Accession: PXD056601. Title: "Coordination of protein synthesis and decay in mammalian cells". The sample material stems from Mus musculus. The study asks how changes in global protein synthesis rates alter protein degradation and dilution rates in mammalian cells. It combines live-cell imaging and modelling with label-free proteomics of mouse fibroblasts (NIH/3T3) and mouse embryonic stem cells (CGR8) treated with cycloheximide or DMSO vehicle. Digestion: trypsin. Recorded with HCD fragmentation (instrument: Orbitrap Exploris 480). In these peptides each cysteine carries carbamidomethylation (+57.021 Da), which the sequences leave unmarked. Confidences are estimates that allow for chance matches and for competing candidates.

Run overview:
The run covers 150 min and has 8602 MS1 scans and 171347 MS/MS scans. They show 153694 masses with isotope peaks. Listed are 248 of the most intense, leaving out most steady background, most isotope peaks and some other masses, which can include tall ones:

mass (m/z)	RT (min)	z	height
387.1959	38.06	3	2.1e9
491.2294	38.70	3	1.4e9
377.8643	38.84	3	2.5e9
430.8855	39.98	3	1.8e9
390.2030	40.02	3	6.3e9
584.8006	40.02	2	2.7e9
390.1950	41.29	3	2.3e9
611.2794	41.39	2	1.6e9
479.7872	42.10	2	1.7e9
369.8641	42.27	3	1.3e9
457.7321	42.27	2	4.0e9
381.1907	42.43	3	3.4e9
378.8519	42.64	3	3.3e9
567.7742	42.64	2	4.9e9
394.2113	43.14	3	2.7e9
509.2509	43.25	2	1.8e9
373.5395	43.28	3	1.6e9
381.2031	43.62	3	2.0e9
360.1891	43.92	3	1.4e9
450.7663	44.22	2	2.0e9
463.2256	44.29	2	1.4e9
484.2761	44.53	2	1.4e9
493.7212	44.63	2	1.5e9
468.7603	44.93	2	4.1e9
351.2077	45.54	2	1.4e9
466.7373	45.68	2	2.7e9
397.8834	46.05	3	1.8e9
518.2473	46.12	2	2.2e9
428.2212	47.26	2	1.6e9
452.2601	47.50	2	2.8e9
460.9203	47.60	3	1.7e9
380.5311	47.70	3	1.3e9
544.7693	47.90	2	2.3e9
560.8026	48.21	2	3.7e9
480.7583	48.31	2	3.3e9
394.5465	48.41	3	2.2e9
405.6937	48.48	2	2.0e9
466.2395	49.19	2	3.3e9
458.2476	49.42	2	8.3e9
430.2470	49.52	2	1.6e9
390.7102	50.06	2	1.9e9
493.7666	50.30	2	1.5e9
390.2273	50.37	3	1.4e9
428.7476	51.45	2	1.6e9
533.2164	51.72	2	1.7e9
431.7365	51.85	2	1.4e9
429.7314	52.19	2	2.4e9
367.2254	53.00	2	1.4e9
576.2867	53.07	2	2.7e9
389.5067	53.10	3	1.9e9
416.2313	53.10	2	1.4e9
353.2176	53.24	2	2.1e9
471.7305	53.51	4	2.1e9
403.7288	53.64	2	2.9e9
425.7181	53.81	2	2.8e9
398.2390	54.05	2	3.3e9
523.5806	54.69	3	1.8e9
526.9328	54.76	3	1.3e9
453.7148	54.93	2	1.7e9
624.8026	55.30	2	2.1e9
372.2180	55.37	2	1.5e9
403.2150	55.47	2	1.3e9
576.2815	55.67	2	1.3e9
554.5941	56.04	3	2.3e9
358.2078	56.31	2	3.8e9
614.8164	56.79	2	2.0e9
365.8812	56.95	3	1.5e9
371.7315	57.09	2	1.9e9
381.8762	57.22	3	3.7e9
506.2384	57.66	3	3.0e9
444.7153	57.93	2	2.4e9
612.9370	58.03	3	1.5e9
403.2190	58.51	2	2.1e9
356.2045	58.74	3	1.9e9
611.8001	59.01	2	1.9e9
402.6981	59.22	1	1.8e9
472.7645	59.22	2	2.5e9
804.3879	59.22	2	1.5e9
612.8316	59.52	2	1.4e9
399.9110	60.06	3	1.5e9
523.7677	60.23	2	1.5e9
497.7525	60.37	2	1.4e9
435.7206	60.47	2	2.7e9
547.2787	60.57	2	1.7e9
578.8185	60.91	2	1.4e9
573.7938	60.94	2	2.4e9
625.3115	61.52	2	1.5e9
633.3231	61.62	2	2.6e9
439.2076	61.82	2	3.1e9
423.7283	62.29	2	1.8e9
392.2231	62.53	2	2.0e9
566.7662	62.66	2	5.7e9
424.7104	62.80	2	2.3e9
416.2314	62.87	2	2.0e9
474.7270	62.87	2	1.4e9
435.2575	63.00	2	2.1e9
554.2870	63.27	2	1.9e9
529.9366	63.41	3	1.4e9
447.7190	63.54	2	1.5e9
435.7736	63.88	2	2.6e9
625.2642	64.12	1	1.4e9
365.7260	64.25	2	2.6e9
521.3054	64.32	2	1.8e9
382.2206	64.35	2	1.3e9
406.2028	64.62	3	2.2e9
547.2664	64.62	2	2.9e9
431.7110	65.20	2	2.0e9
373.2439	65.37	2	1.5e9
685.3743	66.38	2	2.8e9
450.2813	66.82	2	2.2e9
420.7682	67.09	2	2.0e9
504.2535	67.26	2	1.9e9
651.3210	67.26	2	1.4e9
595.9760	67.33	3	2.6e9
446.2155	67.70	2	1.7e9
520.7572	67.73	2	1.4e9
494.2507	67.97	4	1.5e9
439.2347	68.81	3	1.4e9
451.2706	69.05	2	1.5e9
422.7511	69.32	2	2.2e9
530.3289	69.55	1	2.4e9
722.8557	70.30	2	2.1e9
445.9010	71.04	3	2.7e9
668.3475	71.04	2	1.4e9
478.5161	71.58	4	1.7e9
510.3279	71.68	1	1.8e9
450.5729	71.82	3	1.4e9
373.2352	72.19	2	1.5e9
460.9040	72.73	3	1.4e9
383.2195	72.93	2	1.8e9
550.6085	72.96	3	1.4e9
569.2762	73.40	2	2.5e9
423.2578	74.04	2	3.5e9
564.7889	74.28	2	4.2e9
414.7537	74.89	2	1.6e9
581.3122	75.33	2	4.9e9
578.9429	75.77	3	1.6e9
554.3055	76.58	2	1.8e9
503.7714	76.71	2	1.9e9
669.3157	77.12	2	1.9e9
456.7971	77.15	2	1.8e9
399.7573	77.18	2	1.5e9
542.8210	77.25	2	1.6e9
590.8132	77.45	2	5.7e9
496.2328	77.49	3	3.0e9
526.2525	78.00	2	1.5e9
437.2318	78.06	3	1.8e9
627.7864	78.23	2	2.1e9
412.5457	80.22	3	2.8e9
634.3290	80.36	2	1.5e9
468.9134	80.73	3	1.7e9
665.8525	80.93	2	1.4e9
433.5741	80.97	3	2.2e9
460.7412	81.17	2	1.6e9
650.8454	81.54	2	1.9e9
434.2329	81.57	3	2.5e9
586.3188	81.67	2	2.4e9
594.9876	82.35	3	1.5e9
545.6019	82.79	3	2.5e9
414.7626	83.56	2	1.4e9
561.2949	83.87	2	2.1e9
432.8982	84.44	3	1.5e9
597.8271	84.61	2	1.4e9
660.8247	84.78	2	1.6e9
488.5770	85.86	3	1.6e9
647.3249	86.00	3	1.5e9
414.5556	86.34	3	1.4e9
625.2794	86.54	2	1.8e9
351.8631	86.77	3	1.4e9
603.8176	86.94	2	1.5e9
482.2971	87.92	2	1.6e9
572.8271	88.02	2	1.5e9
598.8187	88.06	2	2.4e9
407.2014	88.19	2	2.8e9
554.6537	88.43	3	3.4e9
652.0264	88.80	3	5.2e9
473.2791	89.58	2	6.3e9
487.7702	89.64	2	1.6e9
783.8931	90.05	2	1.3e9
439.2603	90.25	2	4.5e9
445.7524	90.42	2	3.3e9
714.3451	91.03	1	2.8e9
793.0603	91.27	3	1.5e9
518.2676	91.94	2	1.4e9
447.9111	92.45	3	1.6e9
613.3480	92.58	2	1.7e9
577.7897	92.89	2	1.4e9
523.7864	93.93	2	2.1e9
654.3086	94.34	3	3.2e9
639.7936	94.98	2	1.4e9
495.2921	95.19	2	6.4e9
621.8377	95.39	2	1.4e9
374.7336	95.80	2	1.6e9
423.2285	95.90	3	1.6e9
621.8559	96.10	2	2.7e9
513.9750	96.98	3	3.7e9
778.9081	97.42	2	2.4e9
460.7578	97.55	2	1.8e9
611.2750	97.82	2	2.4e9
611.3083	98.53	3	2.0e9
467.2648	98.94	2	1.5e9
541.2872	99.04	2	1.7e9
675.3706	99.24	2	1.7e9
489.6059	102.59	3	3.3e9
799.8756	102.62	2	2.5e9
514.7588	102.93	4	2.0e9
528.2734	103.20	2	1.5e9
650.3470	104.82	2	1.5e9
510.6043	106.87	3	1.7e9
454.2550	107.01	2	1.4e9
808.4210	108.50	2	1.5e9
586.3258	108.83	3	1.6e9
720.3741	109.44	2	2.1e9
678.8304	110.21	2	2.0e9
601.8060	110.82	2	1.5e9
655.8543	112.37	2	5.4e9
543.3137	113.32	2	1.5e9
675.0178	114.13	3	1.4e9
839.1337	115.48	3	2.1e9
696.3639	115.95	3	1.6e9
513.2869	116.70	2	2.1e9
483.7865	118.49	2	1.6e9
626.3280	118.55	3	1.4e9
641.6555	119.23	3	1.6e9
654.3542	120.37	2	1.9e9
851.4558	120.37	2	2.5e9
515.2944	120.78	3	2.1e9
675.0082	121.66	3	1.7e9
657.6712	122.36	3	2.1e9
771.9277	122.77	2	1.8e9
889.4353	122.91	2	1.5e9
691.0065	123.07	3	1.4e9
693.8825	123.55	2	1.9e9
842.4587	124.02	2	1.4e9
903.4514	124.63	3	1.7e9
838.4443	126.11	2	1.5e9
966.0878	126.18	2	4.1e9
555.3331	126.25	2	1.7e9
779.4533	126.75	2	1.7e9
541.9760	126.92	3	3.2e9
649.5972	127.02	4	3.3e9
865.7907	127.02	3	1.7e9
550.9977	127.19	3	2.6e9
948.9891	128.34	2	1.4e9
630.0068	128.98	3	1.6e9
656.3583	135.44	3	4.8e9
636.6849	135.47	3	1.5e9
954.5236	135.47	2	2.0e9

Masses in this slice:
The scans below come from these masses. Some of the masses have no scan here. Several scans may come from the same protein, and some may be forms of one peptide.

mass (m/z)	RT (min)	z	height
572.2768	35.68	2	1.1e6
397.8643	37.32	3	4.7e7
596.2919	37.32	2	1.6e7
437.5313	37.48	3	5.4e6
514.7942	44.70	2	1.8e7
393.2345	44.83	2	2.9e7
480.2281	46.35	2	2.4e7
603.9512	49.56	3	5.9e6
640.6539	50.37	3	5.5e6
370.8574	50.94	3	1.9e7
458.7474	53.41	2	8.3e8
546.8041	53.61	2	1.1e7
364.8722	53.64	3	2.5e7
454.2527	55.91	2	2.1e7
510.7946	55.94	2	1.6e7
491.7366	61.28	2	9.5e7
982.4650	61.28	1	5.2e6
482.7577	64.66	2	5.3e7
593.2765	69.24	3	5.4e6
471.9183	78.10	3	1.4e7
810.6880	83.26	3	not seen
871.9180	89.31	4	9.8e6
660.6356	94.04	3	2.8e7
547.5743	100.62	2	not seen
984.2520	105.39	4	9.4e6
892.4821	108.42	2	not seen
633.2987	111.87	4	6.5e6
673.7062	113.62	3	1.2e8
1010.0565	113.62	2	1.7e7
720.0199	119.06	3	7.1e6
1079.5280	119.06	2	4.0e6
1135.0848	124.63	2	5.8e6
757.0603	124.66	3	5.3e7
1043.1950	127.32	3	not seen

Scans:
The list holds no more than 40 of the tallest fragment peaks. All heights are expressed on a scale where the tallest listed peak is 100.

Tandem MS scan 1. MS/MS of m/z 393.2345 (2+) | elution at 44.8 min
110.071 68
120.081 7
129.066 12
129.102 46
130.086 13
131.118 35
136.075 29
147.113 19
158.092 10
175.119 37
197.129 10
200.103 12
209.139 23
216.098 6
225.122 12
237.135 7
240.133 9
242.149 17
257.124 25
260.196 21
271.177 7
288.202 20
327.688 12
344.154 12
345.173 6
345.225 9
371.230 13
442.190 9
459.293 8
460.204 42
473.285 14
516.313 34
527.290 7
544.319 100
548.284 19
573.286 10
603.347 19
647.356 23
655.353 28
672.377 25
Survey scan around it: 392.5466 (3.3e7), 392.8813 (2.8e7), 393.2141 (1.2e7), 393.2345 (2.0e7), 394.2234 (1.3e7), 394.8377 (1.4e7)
Match: LQAQGIR
Posterior probability: 99%
Close rivals: none
Fragment ions: y5 544.319, y1 175.119, y6-17 655.353, internal-AQG 257.124, y6 672.377, y2 288.202, b2 242.149, y4 473.285, b2-17 225.122, y1-17 158.092, y3 345.225, y5-17 527.290, y2-17 271.177

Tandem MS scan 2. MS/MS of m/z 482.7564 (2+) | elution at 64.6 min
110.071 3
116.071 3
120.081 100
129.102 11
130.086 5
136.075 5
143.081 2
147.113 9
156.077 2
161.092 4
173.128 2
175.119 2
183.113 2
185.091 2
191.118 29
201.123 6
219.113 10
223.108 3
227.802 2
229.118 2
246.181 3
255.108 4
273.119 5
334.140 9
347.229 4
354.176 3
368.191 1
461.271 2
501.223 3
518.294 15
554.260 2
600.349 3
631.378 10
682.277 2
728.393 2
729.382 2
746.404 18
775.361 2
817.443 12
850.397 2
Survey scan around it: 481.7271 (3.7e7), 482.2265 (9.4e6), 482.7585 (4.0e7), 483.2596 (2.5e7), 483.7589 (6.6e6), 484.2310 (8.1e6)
Match: FADIGNTVK
Posterior probability: 99%
Close rivals: none
Fragment ions: imm F 120.081, a2 191.118, y7 746.404, y5 518.294, y8 817.443, y1-18 129.102, y6 631.378, b2 219.113, y1 147.113, b3 334.140, internal-TV 201.123, internal-GNT 273.119, y1-17 130.086, y3 347.229, internal-GNT-18 255.108, y2 246.181, y4 461.271, internal-DI 229.118, y7-17 729.382, y7-18 728.393, internal-TV-28 173.128, internal-TV-18 183.113

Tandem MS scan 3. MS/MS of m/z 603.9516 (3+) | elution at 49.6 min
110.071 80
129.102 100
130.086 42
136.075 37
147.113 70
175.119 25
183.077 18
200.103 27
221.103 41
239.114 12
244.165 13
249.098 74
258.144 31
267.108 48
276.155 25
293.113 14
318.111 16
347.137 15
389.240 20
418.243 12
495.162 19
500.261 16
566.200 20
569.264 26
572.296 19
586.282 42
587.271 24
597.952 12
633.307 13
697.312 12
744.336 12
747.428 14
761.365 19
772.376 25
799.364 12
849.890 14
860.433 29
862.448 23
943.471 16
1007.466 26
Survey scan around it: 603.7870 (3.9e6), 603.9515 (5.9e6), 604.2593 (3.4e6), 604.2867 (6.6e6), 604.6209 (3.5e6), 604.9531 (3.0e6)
Match: EHMDAINHDTKELEK
Posterior probability: 99%
Close rivals: none
Fragment ions: y1-18 129.102, imm H 110.071, b2-18 249.098, y1 147.113, b2 267.108, y1-17 130.086, y2-18 258.144, y13(2+) 772.376, y2 276.155, y7 862.448, b5-18 566.200, y3 389.240, b4-18 495.162, y8(2+) 500.261, internal-MDA 318.111, y6 747.428, p-18(3+) 597.952, a2 239.114
Likely interfering peptide: AQM(ox)VQEDLEK [z=2] - b2 200.103, b3 347.137, y5 633.307, y6 761.365, y7 860.433, y8 1007.466

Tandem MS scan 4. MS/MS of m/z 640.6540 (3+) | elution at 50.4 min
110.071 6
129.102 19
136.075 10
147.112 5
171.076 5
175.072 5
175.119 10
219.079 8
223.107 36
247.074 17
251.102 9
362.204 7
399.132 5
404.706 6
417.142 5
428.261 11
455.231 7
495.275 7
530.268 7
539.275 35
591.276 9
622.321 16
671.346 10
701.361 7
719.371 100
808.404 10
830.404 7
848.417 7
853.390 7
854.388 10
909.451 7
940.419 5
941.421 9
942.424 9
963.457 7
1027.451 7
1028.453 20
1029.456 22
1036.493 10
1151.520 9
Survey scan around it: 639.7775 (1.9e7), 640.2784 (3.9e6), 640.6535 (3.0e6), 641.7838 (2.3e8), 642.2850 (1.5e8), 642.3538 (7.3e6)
Match: SKEEQQKVEATMVEQR
Posterior probability: 60%
Close rivals: none
Fragment ions: y1 175.119, y8 963.457

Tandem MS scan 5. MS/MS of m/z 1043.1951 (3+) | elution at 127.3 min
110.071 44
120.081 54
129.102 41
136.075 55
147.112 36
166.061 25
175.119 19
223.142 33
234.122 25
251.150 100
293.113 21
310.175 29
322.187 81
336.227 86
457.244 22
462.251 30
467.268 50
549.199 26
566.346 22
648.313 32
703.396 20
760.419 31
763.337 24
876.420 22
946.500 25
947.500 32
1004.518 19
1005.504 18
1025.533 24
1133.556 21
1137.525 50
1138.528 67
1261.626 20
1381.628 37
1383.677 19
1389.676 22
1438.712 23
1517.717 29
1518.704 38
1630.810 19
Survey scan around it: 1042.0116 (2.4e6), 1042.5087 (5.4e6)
Match: LHAVCTLSQMLEILQQQEKIDADMVGR at M+1
Posterior probability: 99%
Close rivals: none
Fragment ions: b2 251.150, b3 322.187, imm H 110.071, y6 648.313, y4 462.251, y13 1517.717, y7 763.337, y25(2+) 1438.712, y12 1389.676, y8 876.420, y10 1133.556, y11 1261.626, y9 1004.518, y1 175.119, b12 1383.677, y14 1630.810

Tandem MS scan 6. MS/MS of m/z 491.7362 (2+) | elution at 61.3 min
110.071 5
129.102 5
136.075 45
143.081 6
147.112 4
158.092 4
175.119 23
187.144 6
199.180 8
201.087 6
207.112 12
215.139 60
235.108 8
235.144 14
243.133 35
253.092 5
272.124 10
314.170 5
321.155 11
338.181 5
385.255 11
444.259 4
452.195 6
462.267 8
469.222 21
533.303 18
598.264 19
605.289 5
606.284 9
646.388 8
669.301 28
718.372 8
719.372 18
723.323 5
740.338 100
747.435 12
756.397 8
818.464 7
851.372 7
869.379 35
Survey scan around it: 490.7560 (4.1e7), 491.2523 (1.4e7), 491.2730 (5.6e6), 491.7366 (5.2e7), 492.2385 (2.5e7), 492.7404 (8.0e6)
Match: LEAAEMYR
Posterior probability: 99%
Close rivals: none
Fragment ions: y6 740.338, a2 215.139, imm Y 136.075, b2 243.133, y7 869.379, y5 669.301, y1 175.119, y3 469.222, y4 598.264, y2-17 321.155, internal-EAA 272.124, y7-18 851.372, y3-17 452.195, internal-EA 201.087, internal-AA 143.081, b3 314.170, y2 338.181, y1-17 158.092
Likely interfering peptide: YATLATVSR [z=2] - b2 235.108, y4 462.267, y5 533.303, y6 646.388, y7 747.435

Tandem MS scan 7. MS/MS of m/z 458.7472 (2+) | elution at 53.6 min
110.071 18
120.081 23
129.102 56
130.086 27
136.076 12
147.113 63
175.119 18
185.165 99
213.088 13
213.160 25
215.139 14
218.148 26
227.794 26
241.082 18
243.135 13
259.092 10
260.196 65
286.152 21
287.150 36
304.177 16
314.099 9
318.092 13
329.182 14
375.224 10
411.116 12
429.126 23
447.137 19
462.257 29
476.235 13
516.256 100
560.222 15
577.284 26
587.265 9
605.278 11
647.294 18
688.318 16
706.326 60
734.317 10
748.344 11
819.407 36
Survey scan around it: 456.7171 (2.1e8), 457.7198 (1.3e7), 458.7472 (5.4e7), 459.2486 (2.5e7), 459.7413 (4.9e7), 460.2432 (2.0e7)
Match: no reliable match

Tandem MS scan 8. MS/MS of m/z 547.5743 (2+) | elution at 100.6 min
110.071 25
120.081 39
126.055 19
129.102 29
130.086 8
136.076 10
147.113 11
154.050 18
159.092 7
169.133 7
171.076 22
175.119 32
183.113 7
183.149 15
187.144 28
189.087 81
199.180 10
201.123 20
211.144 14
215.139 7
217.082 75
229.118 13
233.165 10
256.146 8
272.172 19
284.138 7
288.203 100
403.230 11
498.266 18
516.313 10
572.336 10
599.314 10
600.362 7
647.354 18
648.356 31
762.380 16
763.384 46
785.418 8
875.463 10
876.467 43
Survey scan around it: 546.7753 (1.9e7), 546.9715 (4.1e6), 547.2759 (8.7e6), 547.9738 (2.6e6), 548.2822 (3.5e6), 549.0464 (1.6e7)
Match: none found
A peptide near this m/z would explain some peaks: SELDMLDIR [z=2] - y1 175.119, b2 217.082, y2 288.203, y3 403.230, y4 516.313, y5 647.354, y6 762.380, y7 875.463

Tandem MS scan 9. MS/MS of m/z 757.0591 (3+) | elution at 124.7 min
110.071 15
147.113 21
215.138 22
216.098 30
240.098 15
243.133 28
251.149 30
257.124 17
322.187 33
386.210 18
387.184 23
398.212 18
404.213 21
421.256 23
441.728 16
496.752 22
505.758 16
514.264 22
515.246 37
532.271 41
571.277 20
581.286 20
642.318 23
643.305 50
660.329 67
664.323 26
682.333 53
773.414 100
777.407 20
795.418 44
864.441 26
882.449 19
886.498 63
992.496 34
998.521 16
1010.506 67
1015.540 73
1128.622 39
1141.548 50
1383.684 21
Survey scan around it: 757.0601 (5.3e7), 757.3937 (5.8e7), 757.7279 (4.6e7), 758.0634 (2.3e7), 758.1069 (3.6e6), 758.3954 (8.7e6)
Match: LHAVCTLSQMLEILQQQEK
Posterior probability: 99%
Close rivals: none
Fragment ions: y6 773.414, y8 1015.540, b9 1010.506, y5 660.329, y7 886.498, b6 682.333, b10 1141.548, y5-17 643.305, b7 795.418, y4 532.271, y9 1128.622, y4-17 515.246, b9-18 992.496, b3 322.187, b2 251.149, internal-SQ 216.098, internal-LE 243.133, b8-18 864.441, b6-18 664.323, y3-17 387.184, y5-18 642.318, b4 421.256, b9-18(2+) 496.752, y4-18 514.264, internal-TL 215.138, b12 1383.684, y3 404.213, y1 147.113, b5 581.286, b10(2+) 571.277, b7-18 777.407, b8 882.449, b7(2+) 398.212, internal-QQ 257.124, b8(2+) 441.728, y8-17 998.521, b9(2+) 505.758, imm H 110.071

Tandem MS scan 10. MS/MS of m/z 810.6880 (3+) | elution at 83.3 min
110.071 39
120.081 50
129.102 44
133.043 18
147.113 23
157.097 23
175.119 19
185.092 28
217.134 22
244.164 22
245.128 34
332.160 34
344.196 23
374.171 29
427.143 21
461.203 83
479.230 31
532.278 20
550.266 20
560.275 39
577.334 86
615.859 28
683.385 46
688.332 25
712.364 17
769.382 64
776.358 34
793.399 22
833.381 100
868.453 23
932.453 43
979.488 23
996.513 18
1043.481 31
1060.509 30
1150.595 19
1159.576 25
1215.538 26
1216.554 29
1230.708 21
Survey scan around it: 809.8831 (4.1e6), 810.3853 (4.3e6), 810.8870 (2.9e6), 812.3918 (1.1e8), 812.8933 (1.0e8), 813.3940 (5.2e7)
Match: EAEDVIWEDSEAEEDPERPGK
Posterior probability: 60%
Close rivals: none
Fragment ions: y6 683.385, y1-18 129.102, p(2+) 1215.538, y1 147.113, b4-18 427.143

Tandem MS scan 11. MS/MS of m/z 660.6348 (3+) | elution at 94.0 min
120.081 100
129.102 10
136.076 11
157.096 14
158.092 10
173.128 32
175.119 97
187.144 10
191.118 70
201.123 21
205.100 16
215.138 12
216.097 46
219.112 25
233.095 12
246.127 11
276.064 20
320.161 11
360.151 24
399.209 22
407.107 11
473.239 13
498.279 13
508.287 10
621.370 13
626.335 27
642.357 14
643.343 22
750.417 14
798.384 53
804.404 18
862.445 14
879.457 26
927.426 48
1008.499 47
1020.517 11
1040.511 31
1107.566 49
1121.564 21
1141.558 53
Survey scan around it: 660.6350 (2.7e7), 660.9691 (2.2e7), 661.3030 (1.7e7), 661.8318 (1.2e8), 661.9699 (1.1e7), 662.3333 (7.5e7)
Match: AFTMDCITLEGDQVSHR
Posterior probability: 99%
Close rivals: none
Fragment ions: imm F 120.081, y1 175.119, a2 191.118, y7 798.384, y10 1141.558, y8 927.426, y9 1040.511, y5 626.335, b2 219.112, y3 399.209, internal-DC 276.064, internal-TM-28 205.100, y4 498.279, internal-IT 215.138, internal-TM 233.095, b3 320.161, internal-MDC 407.107, y1-17 158.092, internal-IT-28 187.144

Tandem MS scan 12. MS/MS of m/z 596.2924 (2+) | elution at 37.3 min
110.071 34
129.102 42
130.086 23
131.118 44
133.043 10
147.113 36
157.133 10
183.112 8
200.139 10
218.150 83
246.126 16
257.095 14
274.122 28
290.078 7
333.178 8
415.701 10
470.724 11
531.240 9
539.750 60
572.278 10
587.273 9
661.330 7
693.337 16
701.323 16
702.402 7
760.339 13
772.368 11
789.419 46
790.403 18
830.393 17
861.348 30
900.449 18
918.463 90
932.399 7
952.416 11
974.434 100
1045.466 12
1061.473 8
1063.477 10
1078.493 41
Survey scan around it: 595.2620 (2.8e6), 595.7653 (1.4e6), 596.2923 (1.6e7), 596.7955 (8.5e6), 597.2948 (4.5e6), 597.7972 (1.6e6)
Match: LCESNRVDAK
Posterior probability: 99%
Close rivals: none
Fragment ions: b8 974.434, y8 918.463, y2 218.150, y9(2+) 539.750, y7 789.419, y1-18 129.102, y9 1078.493, y1 147.113, b2 274.122, y1-17 130.086, y8-18 900.449, a2 246.126, b6 760.339, b9 1045.466, imm C(cam) 133.043, y2-18 200.139, y9-17(2+) 531.240, y9-17 1061.473, y3 333.178, internal-CE 290.078

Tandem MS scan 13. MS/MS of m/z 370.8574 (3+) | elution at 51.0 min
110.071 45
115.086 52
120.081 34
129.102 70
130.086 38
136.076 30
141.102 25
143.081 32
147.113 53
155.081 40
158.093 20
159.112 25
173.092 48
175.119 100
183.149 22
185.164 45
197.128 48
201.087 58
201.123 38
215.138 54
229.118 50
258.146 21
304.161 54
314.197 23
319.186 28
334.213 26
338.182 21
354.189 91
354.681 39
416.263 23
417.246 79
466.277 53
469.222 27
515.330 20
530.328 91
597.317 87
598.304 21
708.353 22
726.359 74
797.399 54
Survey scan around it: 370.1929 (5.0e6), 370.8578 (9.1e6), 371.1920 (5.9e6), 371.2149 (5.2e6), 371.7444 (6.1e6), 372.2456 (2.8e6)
Compared with scan 6, the neutral mass is about 128.09 Da heavier. Moved by the same mass: that scan's y2 to 466.277 (y3 here), y3 to 597.317 (y4 here), y4 to 726.359 (y5 here), y5 to 797.399 (y6 here).
Match: LEAAEMYRK
Posterior probability: 99%
Close rivals: none
Fragment ions: y4 597.317, y5 726.359, y1-18 129.102, a2 215.138, y6 797.399, y3 466.277, y1 147.113, y5-18(2+) 354.681, y1-17 130.086, imm Y 136.076, y5-18 708.353

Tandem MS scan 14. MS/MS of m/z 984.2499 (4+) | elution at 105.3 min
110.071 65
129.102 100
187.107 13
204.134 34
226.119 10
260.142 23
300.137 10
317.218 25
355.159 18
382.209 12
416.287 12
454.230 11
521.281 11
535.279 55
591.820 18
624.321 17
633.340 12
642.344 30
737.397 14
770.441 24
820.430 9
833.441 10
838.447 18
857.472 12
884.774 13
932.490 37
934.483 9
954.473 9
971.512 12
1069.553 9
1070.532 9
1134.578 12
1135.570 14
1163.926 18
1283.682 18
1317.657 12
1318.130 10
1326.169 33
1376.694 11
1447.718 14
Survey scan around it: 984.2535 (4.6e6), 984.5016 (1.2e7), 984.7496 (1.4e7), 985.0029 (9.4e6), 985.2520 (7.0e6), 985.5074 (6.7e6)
Match: VSMKPEFLHLTPGVQLETGGDHLGQQYNSPQEVIGK
Posterior probability: 90%
Close rivals: none
Fragment ions: y1-18 129.102, imm H 110.071, b9(2+) 535.279, b8 932.490, y2 204.134, b11(2+) 642.344, y3 317.218, y7 770.441, internal-MK 260.142, b10(2+) 591.820, internal-PQE 355.159, b11 1283.682, internal-PEFLHL 737.397, y13 1447.718, b2 187.107, y4 416.287, y8 857.472, b11-18(2+) 633.340, y9 971.512, y10 1134.578, internal-PGVQ 382.209, internal-PQEV 454.230, internal-PQ 226.119, b3-18 300.137, b9 1069.553

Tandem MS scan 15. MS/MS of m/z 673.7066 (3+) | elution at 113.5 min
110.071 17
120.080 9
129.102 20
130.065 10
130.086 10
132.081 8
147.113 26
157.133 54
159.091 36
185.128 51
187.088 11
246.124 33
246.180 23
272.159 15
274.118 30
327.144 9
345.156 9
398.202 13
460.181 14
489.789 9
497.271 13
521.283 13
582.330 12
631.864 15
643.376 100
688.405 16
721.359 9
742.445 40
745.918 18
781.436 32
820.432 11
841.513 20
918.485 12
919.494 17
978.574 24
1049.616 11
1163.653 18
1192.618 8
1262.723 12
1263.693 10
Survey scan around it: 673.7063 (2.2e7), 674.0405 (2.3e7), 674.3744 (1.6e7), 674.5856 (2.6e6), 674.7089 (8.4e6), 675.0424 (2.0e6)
Match: IASWADIVNAHVVPGSGVVK
Posterior probability: 99%
Close rivals: none
Fragment ions: y7 643.376, a2 157.133, b2 185.128, y8 742.445, imm W 159.091, internal-SW-28 246.124, y16(2+) 781.436, internal-SW 274.118, y1 147.113, y10 978.574, y2 246.180, y1-18 129.102, y9 841.513, y15(2+) 745.918, y12 1163.653, imm H 110.071, y14(2+) 688.405, y13(2+) 631.864, b3 272.159, internal-SWAD 460.181, internal-PGSGVV 497.271, internal-PGSGV 398.202, y13 1262.723, y12(2+) 582.330, y11 1049.616, y1-17 130.086, y10(2+) 489.789, internal-ASW-18 327.144, internal-ASW 345.156

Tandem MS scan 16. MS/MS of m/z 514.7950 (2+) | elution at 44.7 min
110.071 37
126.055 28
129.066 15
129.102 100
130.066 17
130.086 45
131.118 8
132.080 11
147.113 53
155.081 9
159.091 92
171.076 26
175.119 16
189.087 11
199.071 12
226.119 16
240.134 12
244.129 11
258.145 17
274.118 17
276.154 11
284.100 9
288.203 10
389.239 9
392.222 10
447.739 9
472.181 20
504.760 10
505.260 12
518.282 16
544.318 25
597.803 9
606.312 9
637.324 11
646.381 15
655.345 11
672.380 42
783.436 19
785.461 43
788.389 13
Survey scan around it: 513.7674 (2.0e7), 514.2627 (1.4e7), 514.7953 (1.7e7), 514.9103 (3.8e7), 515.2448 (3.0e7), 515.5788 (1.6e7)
Against scan 1, this peptide measures about 243.12 Da heavier. Shared peaks include that scan's y1, y2, y5 and y6.
Match: DKLQAQGIR
Posterior probability: 99%
Close rivals: none
Fragment ions: y7 785.461, y6 672.380, y5 544.318, y1 175.119, b2-18 226.119, y6-17 655.345, b2 244.129, y2 288.203
Likely interfering peptide: ESDWNQHKELEK [z=3] - y1 147.113, y2 276.154, y3 389.239, y4 518.282, y5 646.381, y6 783.436

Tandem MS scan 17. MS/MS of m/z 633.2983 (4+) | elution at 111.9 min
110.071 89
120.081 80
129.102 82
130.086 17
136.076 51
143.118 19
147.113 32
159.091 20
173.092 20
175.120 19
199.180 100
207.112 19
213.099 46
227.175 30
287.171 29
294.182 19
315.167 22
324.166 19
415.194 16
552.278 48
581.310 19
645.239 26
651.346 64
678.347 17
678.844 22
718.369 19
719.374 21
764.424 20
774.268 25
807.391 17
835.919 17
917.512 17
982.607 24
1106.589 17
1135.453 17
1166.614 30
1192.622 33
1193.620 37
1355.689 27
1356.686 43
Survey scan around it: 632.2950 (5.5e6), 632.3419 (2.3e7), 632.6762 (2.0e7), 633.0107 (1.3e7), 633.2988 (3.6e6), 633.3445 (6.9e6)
Match: VSHIDVITAEMAKDFVEDDTTHG
Posterior probability: 90%
Close rivals: none
Fragment ions: imm H 110.071, imm F 120.081, b6 651.346, b5 552.278, y2 213.099, y6 645.239, internal-AKD 315.167, b7 764.424, b3 324.166, y10 1135.453, y4 415.194

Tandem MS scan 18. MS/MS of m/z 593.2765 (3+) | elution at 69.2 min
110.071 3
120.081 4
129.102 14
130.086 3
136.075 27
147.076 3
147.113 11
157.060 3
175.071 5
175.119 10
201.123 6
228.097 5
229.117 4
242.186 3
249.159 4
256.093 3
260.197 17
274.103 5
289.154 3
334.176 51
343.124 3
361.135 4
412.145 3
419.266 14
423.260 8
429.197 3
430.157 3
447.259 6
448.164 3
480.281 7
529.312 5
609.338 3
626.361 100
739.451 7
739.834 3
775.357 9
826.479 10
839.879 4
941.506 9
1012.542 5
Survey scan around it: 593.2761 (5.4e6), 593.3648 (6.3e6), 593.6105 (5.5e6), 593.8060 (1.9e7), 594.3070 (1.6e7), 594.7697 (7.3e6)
Match: VEATMVEQREEWDR
Posterior probability: 90%
Close rivals: none
Fragment ions: y1 175.119, y12(2+) 775.357, a2 201.123, y13(2+) 839.879, b2 229.117, y11(2+) 739.834
Likely interfering peptide: SSADSLPGPISR [z=2] - b2 175.071, b4 361.135, b5 448.164, y5 529.312, y6 626.361, y8 826.479, y9 941.506, y10 1012.542

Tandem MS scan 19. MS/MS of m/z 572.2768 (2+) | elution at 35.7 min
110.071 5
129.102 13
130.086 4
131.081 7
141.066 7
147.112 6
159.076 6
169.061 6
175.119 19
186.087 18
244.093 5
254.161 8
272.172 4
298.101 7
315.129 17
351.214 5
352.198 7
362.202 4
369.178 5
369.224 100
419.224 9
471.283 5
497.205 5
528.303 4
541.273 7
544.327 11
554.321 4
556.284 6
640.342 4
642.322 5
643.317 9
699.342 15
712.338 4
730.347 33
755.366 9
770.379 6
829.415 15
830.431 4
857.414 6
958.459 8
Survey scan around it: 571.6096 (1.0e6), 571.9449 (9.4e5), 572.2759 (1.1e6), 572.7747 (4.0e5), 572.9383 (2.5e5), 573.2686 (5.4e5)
Match: ANEVSSHGGASK
Posterior probability: 90%
Close rivals: none
Fragment ions: y8 730.347, b2 186.087, b3 315.129, y9 829.415, y1-18 129.102, y7 643.317, y5 419.224, y10 958.459, b3-17 298.101, b2-17 169.061, y6 556.284, y1 147.112, imm H 110.071, y1-17 130.086, y8-18 712.338, y4 362.202

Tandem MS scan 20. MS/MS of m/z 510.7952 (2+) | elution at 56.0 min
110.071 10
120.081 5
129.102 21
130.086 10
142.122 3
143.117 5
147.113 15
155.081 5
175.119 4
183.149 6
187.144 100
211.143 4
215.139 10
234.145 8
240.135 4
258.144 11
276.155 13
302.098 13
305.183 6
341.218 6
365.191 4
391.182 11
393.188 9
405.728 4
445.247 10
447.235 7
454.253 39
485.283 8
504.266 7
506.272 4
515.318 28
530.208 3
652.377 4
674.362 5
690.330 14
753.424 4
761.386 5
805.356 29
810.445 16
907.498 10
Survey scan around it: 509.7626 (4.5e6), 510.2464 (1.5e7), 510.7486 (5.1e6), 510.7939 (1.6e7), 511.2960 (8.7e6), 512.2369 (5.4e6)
Match: LPGTHPLASK
Posterior probability: 99%
Close rivals: none
Fragment ions: y9(2+) 454.253, y5 515.318, y1-18 129.102, y8 810.445, y1 147.113, y9 907.498, y9-18(2+) 445.247, y1-17 130.086, imm H 110.071, internal-PGTH 393.188, y2 234.145, y3 305.183, a2 183.149, y6 652.377, b5 506.272, b2 211.143, y7 753.424, y8(2+) 405.728

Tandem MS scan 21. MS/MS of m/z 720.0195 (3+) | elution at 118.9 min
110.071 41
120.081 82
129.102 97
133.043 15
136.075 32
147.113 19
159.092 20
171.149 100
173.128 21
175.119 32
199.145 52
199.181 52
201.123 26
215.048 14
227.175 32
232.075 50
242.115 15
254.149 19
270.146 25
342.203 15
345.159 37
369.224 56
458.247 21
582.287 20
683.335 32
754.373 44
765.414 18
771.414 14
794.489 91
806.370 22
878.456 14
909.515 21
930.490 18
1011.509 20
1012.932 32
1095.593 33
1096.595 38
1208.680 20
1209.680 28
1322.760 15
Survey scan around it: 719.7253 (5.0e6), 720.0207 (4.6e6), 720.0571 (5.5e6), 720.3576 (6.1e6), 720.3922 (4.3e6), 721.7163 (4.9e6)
Match: ACLLIAEMSSAGSLATGNYTK
Posterior probability: 90%
Close rivals: none
Fragment ions: y1-18 129.102, b2 232.075, y7 754.373, b3 345.159, imm Y 136.075, y6 683.335, b4 458.247, y5 582.287, y10 1011.509, y1 147.113, imm C(cam) 133.043
Likely interfering peptide: VVACTSAFLLWDPTKVPPR [z=3] - y1 175.119, b2 199.145, y3 369.224, y7 794.489, y8 909.515, y9 1095.593, y10 1208.680

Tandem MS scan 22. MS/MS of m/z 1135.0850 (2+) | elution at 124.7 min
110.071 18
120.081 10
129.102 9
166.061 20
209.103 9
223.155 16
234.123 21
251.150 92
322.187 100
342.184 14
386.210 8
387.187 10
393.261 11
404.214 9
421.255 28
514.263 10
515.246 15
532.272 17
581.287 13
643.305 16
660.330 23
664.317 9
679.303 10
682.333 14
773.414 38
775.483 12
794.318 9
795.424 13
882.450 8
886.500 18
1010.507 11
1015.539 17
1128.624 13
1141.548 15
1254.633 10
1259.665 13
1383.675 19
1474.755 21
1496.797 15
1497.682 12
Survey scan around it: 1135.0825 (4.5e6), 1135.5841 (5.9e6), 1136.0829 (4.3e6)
The same neutral mass as scan 9, in a different charge state and at about the same time. Recurring here: scan 9's b12, y3, y4, y5, y6, y7, y8 and y9.
Match: LHAVCTLSQMLEILQQQEK
Posterior probability: 99%
Close rivals: none
Fragment ions: b3 322.187, b2 251.150, y6 773.414, b4 421.255, y5 660.330, y12 1474.755, b12 1383.675, imm H 110.071, y7 886.500, y4 532.272, y8 1015.539, y5-17 643.305, a2 223.155, y4-17 515.246, b10 1141.548, b6 682.333, y10 1259.665, b7 795.424, y9 1128.624, b5 581.287, a4 393.261, b9 1010.507, y3-17 387.187, y4-18 514.263, b11 1254.633, b6-18 664.317, y1-18 129.102, y3 404.214, internal-HA 209.103, b8 882.450

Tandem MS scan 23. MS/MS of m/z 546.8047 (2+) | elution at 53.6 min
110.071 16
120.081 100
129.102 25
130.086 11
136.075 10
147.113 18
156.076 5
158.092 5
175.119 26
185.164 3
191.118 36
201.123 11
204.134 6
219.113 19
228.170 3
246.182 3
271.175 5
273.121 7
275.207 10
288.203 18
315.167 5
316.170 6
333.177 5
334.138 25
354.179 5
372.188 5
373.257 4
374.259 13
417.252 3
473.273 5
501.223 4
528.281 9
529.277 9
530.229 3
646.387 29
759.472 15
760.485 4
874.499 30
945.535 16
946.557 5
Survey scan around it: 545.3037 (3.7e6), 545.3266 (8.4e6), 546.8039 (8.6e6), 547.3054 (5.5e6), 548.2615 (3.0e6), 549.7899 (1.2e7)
Compared with scan 2, this peptide measures about 128.10 Da heavier. Shared peaks include that scan's b2, b3 and y1. Moved by the same mass: scan 2's y5 to 646.387 (y6 here), y6 to 759.472 (y7 here), y7 to 874.499 (y8 here), y8 to 945.535 (y9 here).
Match: FADIGNTVKK
Posterior probability: 99%
Close rivals: none
Fragment ions: imm F 120.081, a2 191.118, y8 874.499, y6 646.387, y1-18 129.102, b3 334.138, b2 219.113, y1 147.113, y9 945.535, y7 759.472, y1-17 130.086, internal-TV 201.123, y2 275.207, internal-GNT 273.121, internal-NTV 315.167, y9(2+) 473.273, internal-GNTV 372.188, internal-VK 228.170

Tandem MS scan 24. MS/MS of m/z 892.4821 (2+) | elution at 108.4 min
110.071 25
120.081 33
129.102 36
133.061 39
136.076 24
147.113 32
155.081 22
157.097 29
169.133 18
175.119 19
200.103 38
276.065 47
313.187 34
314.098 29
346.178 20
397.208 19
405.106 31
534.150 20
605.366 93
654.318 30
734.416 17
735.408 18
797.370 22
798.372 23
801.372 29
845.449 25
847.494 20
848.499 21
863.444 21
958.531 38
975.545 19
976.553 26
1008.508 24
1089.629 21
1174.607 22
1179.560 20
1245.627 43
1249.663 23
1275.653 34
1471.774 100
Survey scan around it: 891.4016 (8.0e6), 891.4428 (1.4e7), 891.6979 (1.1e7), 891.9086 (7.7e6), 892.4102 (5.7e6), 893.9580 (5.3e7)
Match: QAIPVTSELGDVSQLAR
Posterior probability: 90%
Close rivals: none
Fragment ions: y14 1471.774, y9 958.531, b2 200.103, b3 313.187, y12 1275.653, y8 845.449, y11 1174.607, y1 175.119
Likely interfering peptide: DCEECIQLEPTFIK [z=2] - y1 147.113, b2 276.065, b3 405.106, b4 534.150, y5 605.366, y7 847.494, y8 975.545

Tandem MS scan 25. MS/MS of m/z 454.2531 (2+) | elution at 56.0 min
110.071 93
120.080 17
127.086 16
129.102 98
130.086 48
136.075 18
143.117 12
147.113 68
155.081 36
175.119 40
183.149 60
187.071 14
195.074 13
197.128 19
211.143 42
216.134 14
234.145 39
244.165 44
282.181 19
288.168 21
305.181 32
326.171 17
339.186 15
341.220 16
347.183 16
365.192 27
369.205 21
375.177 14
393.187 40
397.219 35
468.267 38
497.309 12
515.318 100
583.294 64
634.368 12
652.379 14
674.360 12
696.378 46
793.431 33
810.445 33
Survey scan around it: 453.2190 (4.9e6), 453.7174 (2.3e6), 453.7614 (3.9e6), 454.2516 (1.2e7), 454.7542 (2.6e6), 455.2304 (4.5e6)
Compared with scan 20, the neutral mass is about 113.08 Da lighter. Recurring here: that scan's y1, y2, y3, y5, y6 and y8. Moved by the same mass: that scan's b5 to 393.187 (b4 here).
Match: PGTHPLASK
Posterior probability: 99%
Close rivals: none
Fragment ions: y5 515.318, y1-18 129.102, imm H 110.071, y1 147.113, internal-PL-28 183.149, y1-17 130.086, internal-PL 211.143, b4 393.187, y2 234.145, b2 155.081, y8 810.445, y3 305.181, a4 365.192, internal-PLA 282.181, a2 127.086, y2-18 216.134, y6 652.379, b4-18 375.177, y6-18 634.368, y5-18 497.309, b7 674.360

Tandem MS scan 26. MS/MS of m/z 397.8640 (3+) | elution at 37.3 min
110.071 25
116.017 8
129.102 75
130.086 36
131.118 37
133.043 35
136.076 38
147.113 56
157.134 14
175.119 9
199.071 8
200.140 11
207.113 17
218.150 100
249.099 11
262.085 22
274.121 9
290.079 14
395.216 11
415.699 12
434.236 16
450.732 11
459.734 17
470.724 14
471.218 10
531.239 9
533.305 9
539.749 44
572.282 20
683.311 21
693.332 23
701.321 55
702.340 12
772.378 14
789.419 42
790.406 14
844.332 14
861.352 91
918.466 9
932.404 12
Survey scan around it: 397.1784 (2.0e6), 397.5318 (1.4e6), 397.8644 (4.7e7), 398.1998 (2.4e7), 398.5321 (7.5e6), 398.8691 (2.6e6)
The same neutral mass as scan 12, in a different charge state and at about the same time. The peaks in common include scan 12's b2, y1, y2, y7, y8 and y9(2+).
Match: LCESNRVDAK
Posterior probability: 99%
Close rivals: none
Fragment ions: y2 218.150, y1-18 129.102, y1 147.113, y9(2+) 539.749, y7 789.419, y1-17 130.086, imm C(cam) 133.043, y8(2+) 459.734, y2-18 200.140, y8-18(2+) 450.732, y7(2+) 395.216, y9-17(2+) 531.239, y8 918.466, b2 274.121

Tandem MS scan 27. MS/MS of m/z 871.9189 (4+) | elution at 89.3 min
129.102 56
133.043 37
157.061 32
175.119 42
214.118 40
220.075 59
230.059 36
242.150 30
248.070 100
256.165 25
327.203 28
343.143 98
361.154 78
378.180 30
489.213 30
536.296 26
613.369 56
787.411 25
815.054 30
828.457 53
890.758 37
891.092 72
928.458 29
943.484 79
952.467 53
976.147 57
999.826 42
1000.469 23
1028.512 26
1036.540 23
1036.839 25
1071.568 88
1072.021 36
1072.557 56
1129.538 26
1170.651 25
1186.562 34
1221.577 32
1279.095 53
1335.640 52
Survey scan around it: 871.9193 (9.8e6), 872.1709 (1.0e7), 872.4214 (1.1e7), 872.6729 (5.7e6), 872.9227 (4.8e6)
Match: CSLQAAAILDANDSHQTDTSSQVKDNTPLVER
Posterior probability: 90%
Close rivals: none
Fragment ions: b2 248.070, b3-18 343.143, y9 1071.568, y8 943.484, b3 361.154, y24(3+)+i 891.092, a2 220.075, y5 613.369, y23(2+) 1279.095, y7 828.457, y24(2+) 1335.640, y1 175.119, internal-AAA 214.118, a1 133.043, y24(3+) 890.758, b2-18 230.059, y22(2+) 1221.577, internal-LQ 242.150, b4 489.213, y25(3+) 928.458, internal-AAAI 327.203, y9(2+) 536.296, y10 1170.651, internal-AAI 256.165, y14(2+) 787.411

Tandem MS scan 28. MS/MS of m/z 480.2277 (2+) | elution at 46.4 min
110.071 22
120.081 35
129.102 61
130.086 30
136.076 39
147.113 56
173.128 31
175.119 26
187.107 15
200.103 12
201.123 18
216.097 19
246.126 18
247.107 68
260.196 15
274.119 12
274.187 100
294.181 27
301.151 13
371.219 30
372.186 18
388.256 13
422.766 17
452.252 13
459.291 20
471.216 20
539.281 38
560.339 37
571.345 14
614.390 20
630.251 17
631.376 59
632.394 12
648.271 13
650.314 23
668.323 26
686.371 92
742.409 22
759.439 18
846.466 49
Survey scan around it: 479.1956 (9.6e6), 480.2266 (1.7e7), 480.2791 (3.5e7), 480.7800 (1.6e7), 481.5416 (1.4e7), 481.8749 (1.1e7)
Match: QYESGTFK
Posterior probability: 99%
Close rivals: none
Fragment ions: y1-18 129.102, y1 147.113, imm Y 136.076, y5 539.281, imm F 120.081, y1-17 130.086, y2 294.181, y6 668.323, y6-18 650.314, y4 452.252, b2-18 274.119

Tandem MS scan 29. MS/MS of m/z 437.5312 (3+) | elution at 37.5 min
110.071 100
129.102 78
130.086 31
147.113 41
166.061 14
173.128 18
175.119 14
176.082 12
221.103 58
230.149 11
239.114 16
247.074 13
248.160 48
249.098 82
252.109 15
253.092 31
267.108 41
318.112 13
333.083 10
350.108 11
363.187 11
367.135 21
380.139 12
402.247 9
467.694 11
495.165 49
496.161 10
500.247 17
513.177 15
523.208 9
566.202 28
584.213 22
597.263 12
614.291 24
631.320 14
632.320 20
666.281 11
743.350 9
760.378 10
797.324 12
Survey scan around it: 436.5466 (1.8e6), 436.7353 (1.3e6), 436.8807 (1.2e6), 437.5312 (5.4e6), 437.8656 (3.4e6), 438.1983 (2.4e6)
Compared with scan 3, the neutral mass is about 499.26 Da lighter. The peaks in common include that scan's b2 and y1. Shifted by that mass: that scan's y6 to 248.160 (y2 here), y7 to 363.187 (y3 here).
Match: EHMDAINHDTK
Posterior probability: 99%
Close rivals: none
Fragment ions: imm H 110.071, b2-18 249.098, y1-18 129.102, b4-18 495.165, y2 248.160, b2 267.108, y1 147.113, y1-17 130.086, internal-HD 253.092, b5-18 566.202, y5 614.291, b5 584.213, internal-NHD 367.135, y4 500.247, a2 239.114, internal-NH 252.109, b4 513.177, internal-MD 247.074, internal-MDA 318.112, b3-18 380.139, y5-17 597.263, y3 363.187, y2-18 230.149, b9-18(2+) 523.208

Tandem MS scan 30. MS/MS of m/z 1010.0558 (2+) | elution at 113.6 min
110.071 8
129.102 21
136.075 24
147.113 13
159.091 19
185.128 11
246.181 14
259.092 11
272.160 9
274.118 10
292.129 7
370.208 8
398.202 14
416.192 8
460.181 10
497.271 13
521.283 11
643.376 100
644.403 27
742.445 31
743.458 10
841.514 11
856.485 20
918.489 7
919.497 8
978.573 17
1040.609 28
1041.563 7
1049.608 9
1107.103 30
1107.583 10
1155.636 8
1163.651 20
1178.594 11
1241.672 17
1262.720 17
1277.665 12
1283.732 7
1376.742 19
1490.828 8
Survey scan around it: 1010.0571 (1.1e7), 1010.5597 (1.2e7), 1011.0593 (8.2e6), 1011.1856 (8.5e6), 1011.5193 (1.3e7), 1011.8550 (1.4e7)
The same neutral mass as scan 15, at another charge and at about the same time. Shared peaks include that scan's y2, y7, y8, y9, y10, y11, y12 and y13.
Match: IASWADIVNAHVVPGSGVVK
Posterior probability: 99%
Close rivals: none
Fragment ions: y7 643.376, y8 742.445, y1-18 129.102, y12 1163.651, b13 1376.742, imm W 159.091, y10 978.573, y13 1262.720, internal-PGSGV 398.202, y2 246.181, internal-PGSGVV 497.271, y1 147.113, b12 1277.665, y9 841.514, b11 1178.594, b2 185.128, internal-SW 274.118, internal-SWAD 460.181, b3 272.160, y11 1049.608, imm H 110.071, internal-ASWA 416.192, y15 1490.828

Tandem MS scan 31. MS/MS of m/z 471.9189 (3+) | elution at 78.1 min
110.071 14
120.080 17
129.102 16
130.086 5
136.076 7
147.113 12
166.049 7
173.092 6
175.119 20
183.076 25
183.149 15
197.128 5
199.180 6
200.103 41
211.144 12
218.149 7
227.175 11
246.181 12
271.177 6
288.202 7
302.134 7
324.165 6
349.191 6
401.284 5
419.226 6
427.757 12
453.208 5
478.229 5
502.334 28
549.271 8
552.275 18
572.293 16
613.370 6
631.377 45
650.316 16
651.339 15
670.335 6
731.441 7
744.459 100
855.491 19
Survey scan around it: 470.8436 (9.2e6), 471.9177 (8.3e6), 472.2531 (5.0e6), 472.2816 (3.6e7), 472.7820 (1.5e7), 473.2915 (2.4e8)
Relative to scan 17, this peptide measures about 1116.43 Da lighter. Recurring here: that scan's b3, b5 and b6.
Match: VSHIDVITAEMAK
Posterior probability: 99%
Close rivals: none
Fragment ions: b5 552.275, y6 650.316, y1-18 129.102, b6 651.339, imm H 110.071, y1 147.113, y5 549.271, y2 218.149, y3 349.191, b3 324.165, y1-17 130.086, y4 478.229
Likely interfering peptide: AQLETILR [z=2] - y1 175.119, b2 200.103, y2 288.202, y3 401.284, y4 502.334, y5 631.377, y6 744.459

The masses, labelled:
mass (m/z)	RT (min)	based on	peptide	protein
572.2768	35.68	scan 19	ANEVSSHGGASK	Srp68
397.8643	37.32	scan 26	LCESNRVDAK	Srp68
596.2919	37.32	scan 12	LCESNRVDAK	Srp68
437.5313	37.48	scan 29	EHMDAINHDTK	Smc3
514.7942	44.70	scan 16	DKLQAQGIR	Umps
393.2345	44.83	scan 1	LQAQGIR	Umps
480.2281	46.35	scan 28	QYESGTFK	Umps
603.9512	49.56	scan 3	EHMDAINHDTKELEK	Smc3
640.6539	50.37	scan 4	SKEEQQKVEATMVEQR (uncertain)	Mrps5, if the peptide is right
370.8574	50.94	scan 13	LEAAEMYRK	Umps
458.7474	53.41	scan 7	unassigned	-
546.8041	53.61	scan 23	FADIGNTVKK	Umps
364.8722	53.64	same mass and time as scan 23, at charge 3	FADIGNTVKK	Umps
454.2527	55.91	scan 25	PGTHPLASK	Umps
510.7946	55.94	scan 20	LPGTHPLASK	Umps
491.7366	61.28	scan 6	LEAAEMYR	Umps
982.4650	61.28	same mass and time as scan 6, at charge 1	LEAAEMYR	Umps
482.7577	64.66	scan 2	FADIGNTVK	Umps
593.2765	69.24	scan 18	VEATMVEQREEWDR	Mrps5
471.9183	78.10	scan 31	VSHIDVITAEMAK	Smc3
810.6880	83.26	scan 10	EAEDVIWEDSEAEEDPERPGK (uncertain)	Rnaseh2a, if the peptide is right
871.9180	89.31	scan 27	CSLQAAAILDANDSHQTDTSSQVKDNTPLVER	Srp68
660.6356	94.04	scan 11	AFTMDCITLEGDQVSHR	Smc3
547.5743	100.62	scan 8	unassigned	-
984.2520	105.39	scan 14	VSMKPEFLHLTPGVQLETGGDHLGQQYNSPQEVIGK	Umps
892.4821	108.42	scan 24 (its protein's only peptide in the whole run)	QAIPVTSELGDVSQLAR	Atp8b2 (rests on one peptide)
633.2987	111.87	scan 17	VSHIDVITAEMAKDFVEDDTTHG	Smc3
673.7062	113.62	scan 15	IASWADIVNAHVVPGSGVVK	Umps
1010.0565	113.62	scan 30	IASWADIVNAHVVPGSGVVK	Umps
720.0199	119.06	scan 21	ACLLIAEMSSAGSLATGNYTK	Umps
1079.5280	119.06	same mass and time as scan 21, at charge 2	ACLLIAEMSSAGSLATGNYTK	Umps
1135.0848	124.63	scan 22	LHAVCTLSQMLEILQQQEK	Umps
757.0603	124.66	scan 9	LHAVCTLSQMLEILQQQEK	Umps
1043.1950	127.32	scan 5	LHAVCTLSQMLEILQQQEKIDADMVGR at M+1	Umps

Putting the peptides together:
- Scans 1, 2, 5, 6, 9, 13, 14, 15, 16, 20, 21, 22, 23, 25, 28 and 30: 14 peptides of Uridine 5'-monophosphate synthase (Umps, P13439). These scans cover residues 161-196, 233-242, 315-352, 364-384, 406-441 and 460-468 of its 481 residues.
- Scans 3, 11, 17, 29 and 31: 5 peptides of Structural maintenance of chromosomes protein 3 (Smc3, Q9CW03). These scans cover residues 645-661, 910-924 and 1195-1217 of its 1217 residues.
- Scans 12, 19, 26 and 27: 3 peptides of Signal recognition particle subunit SRP68 (Srp68, Q8BMA6). These scans cover residues 171-180, 492-503 and 524-555 of its 625 residues.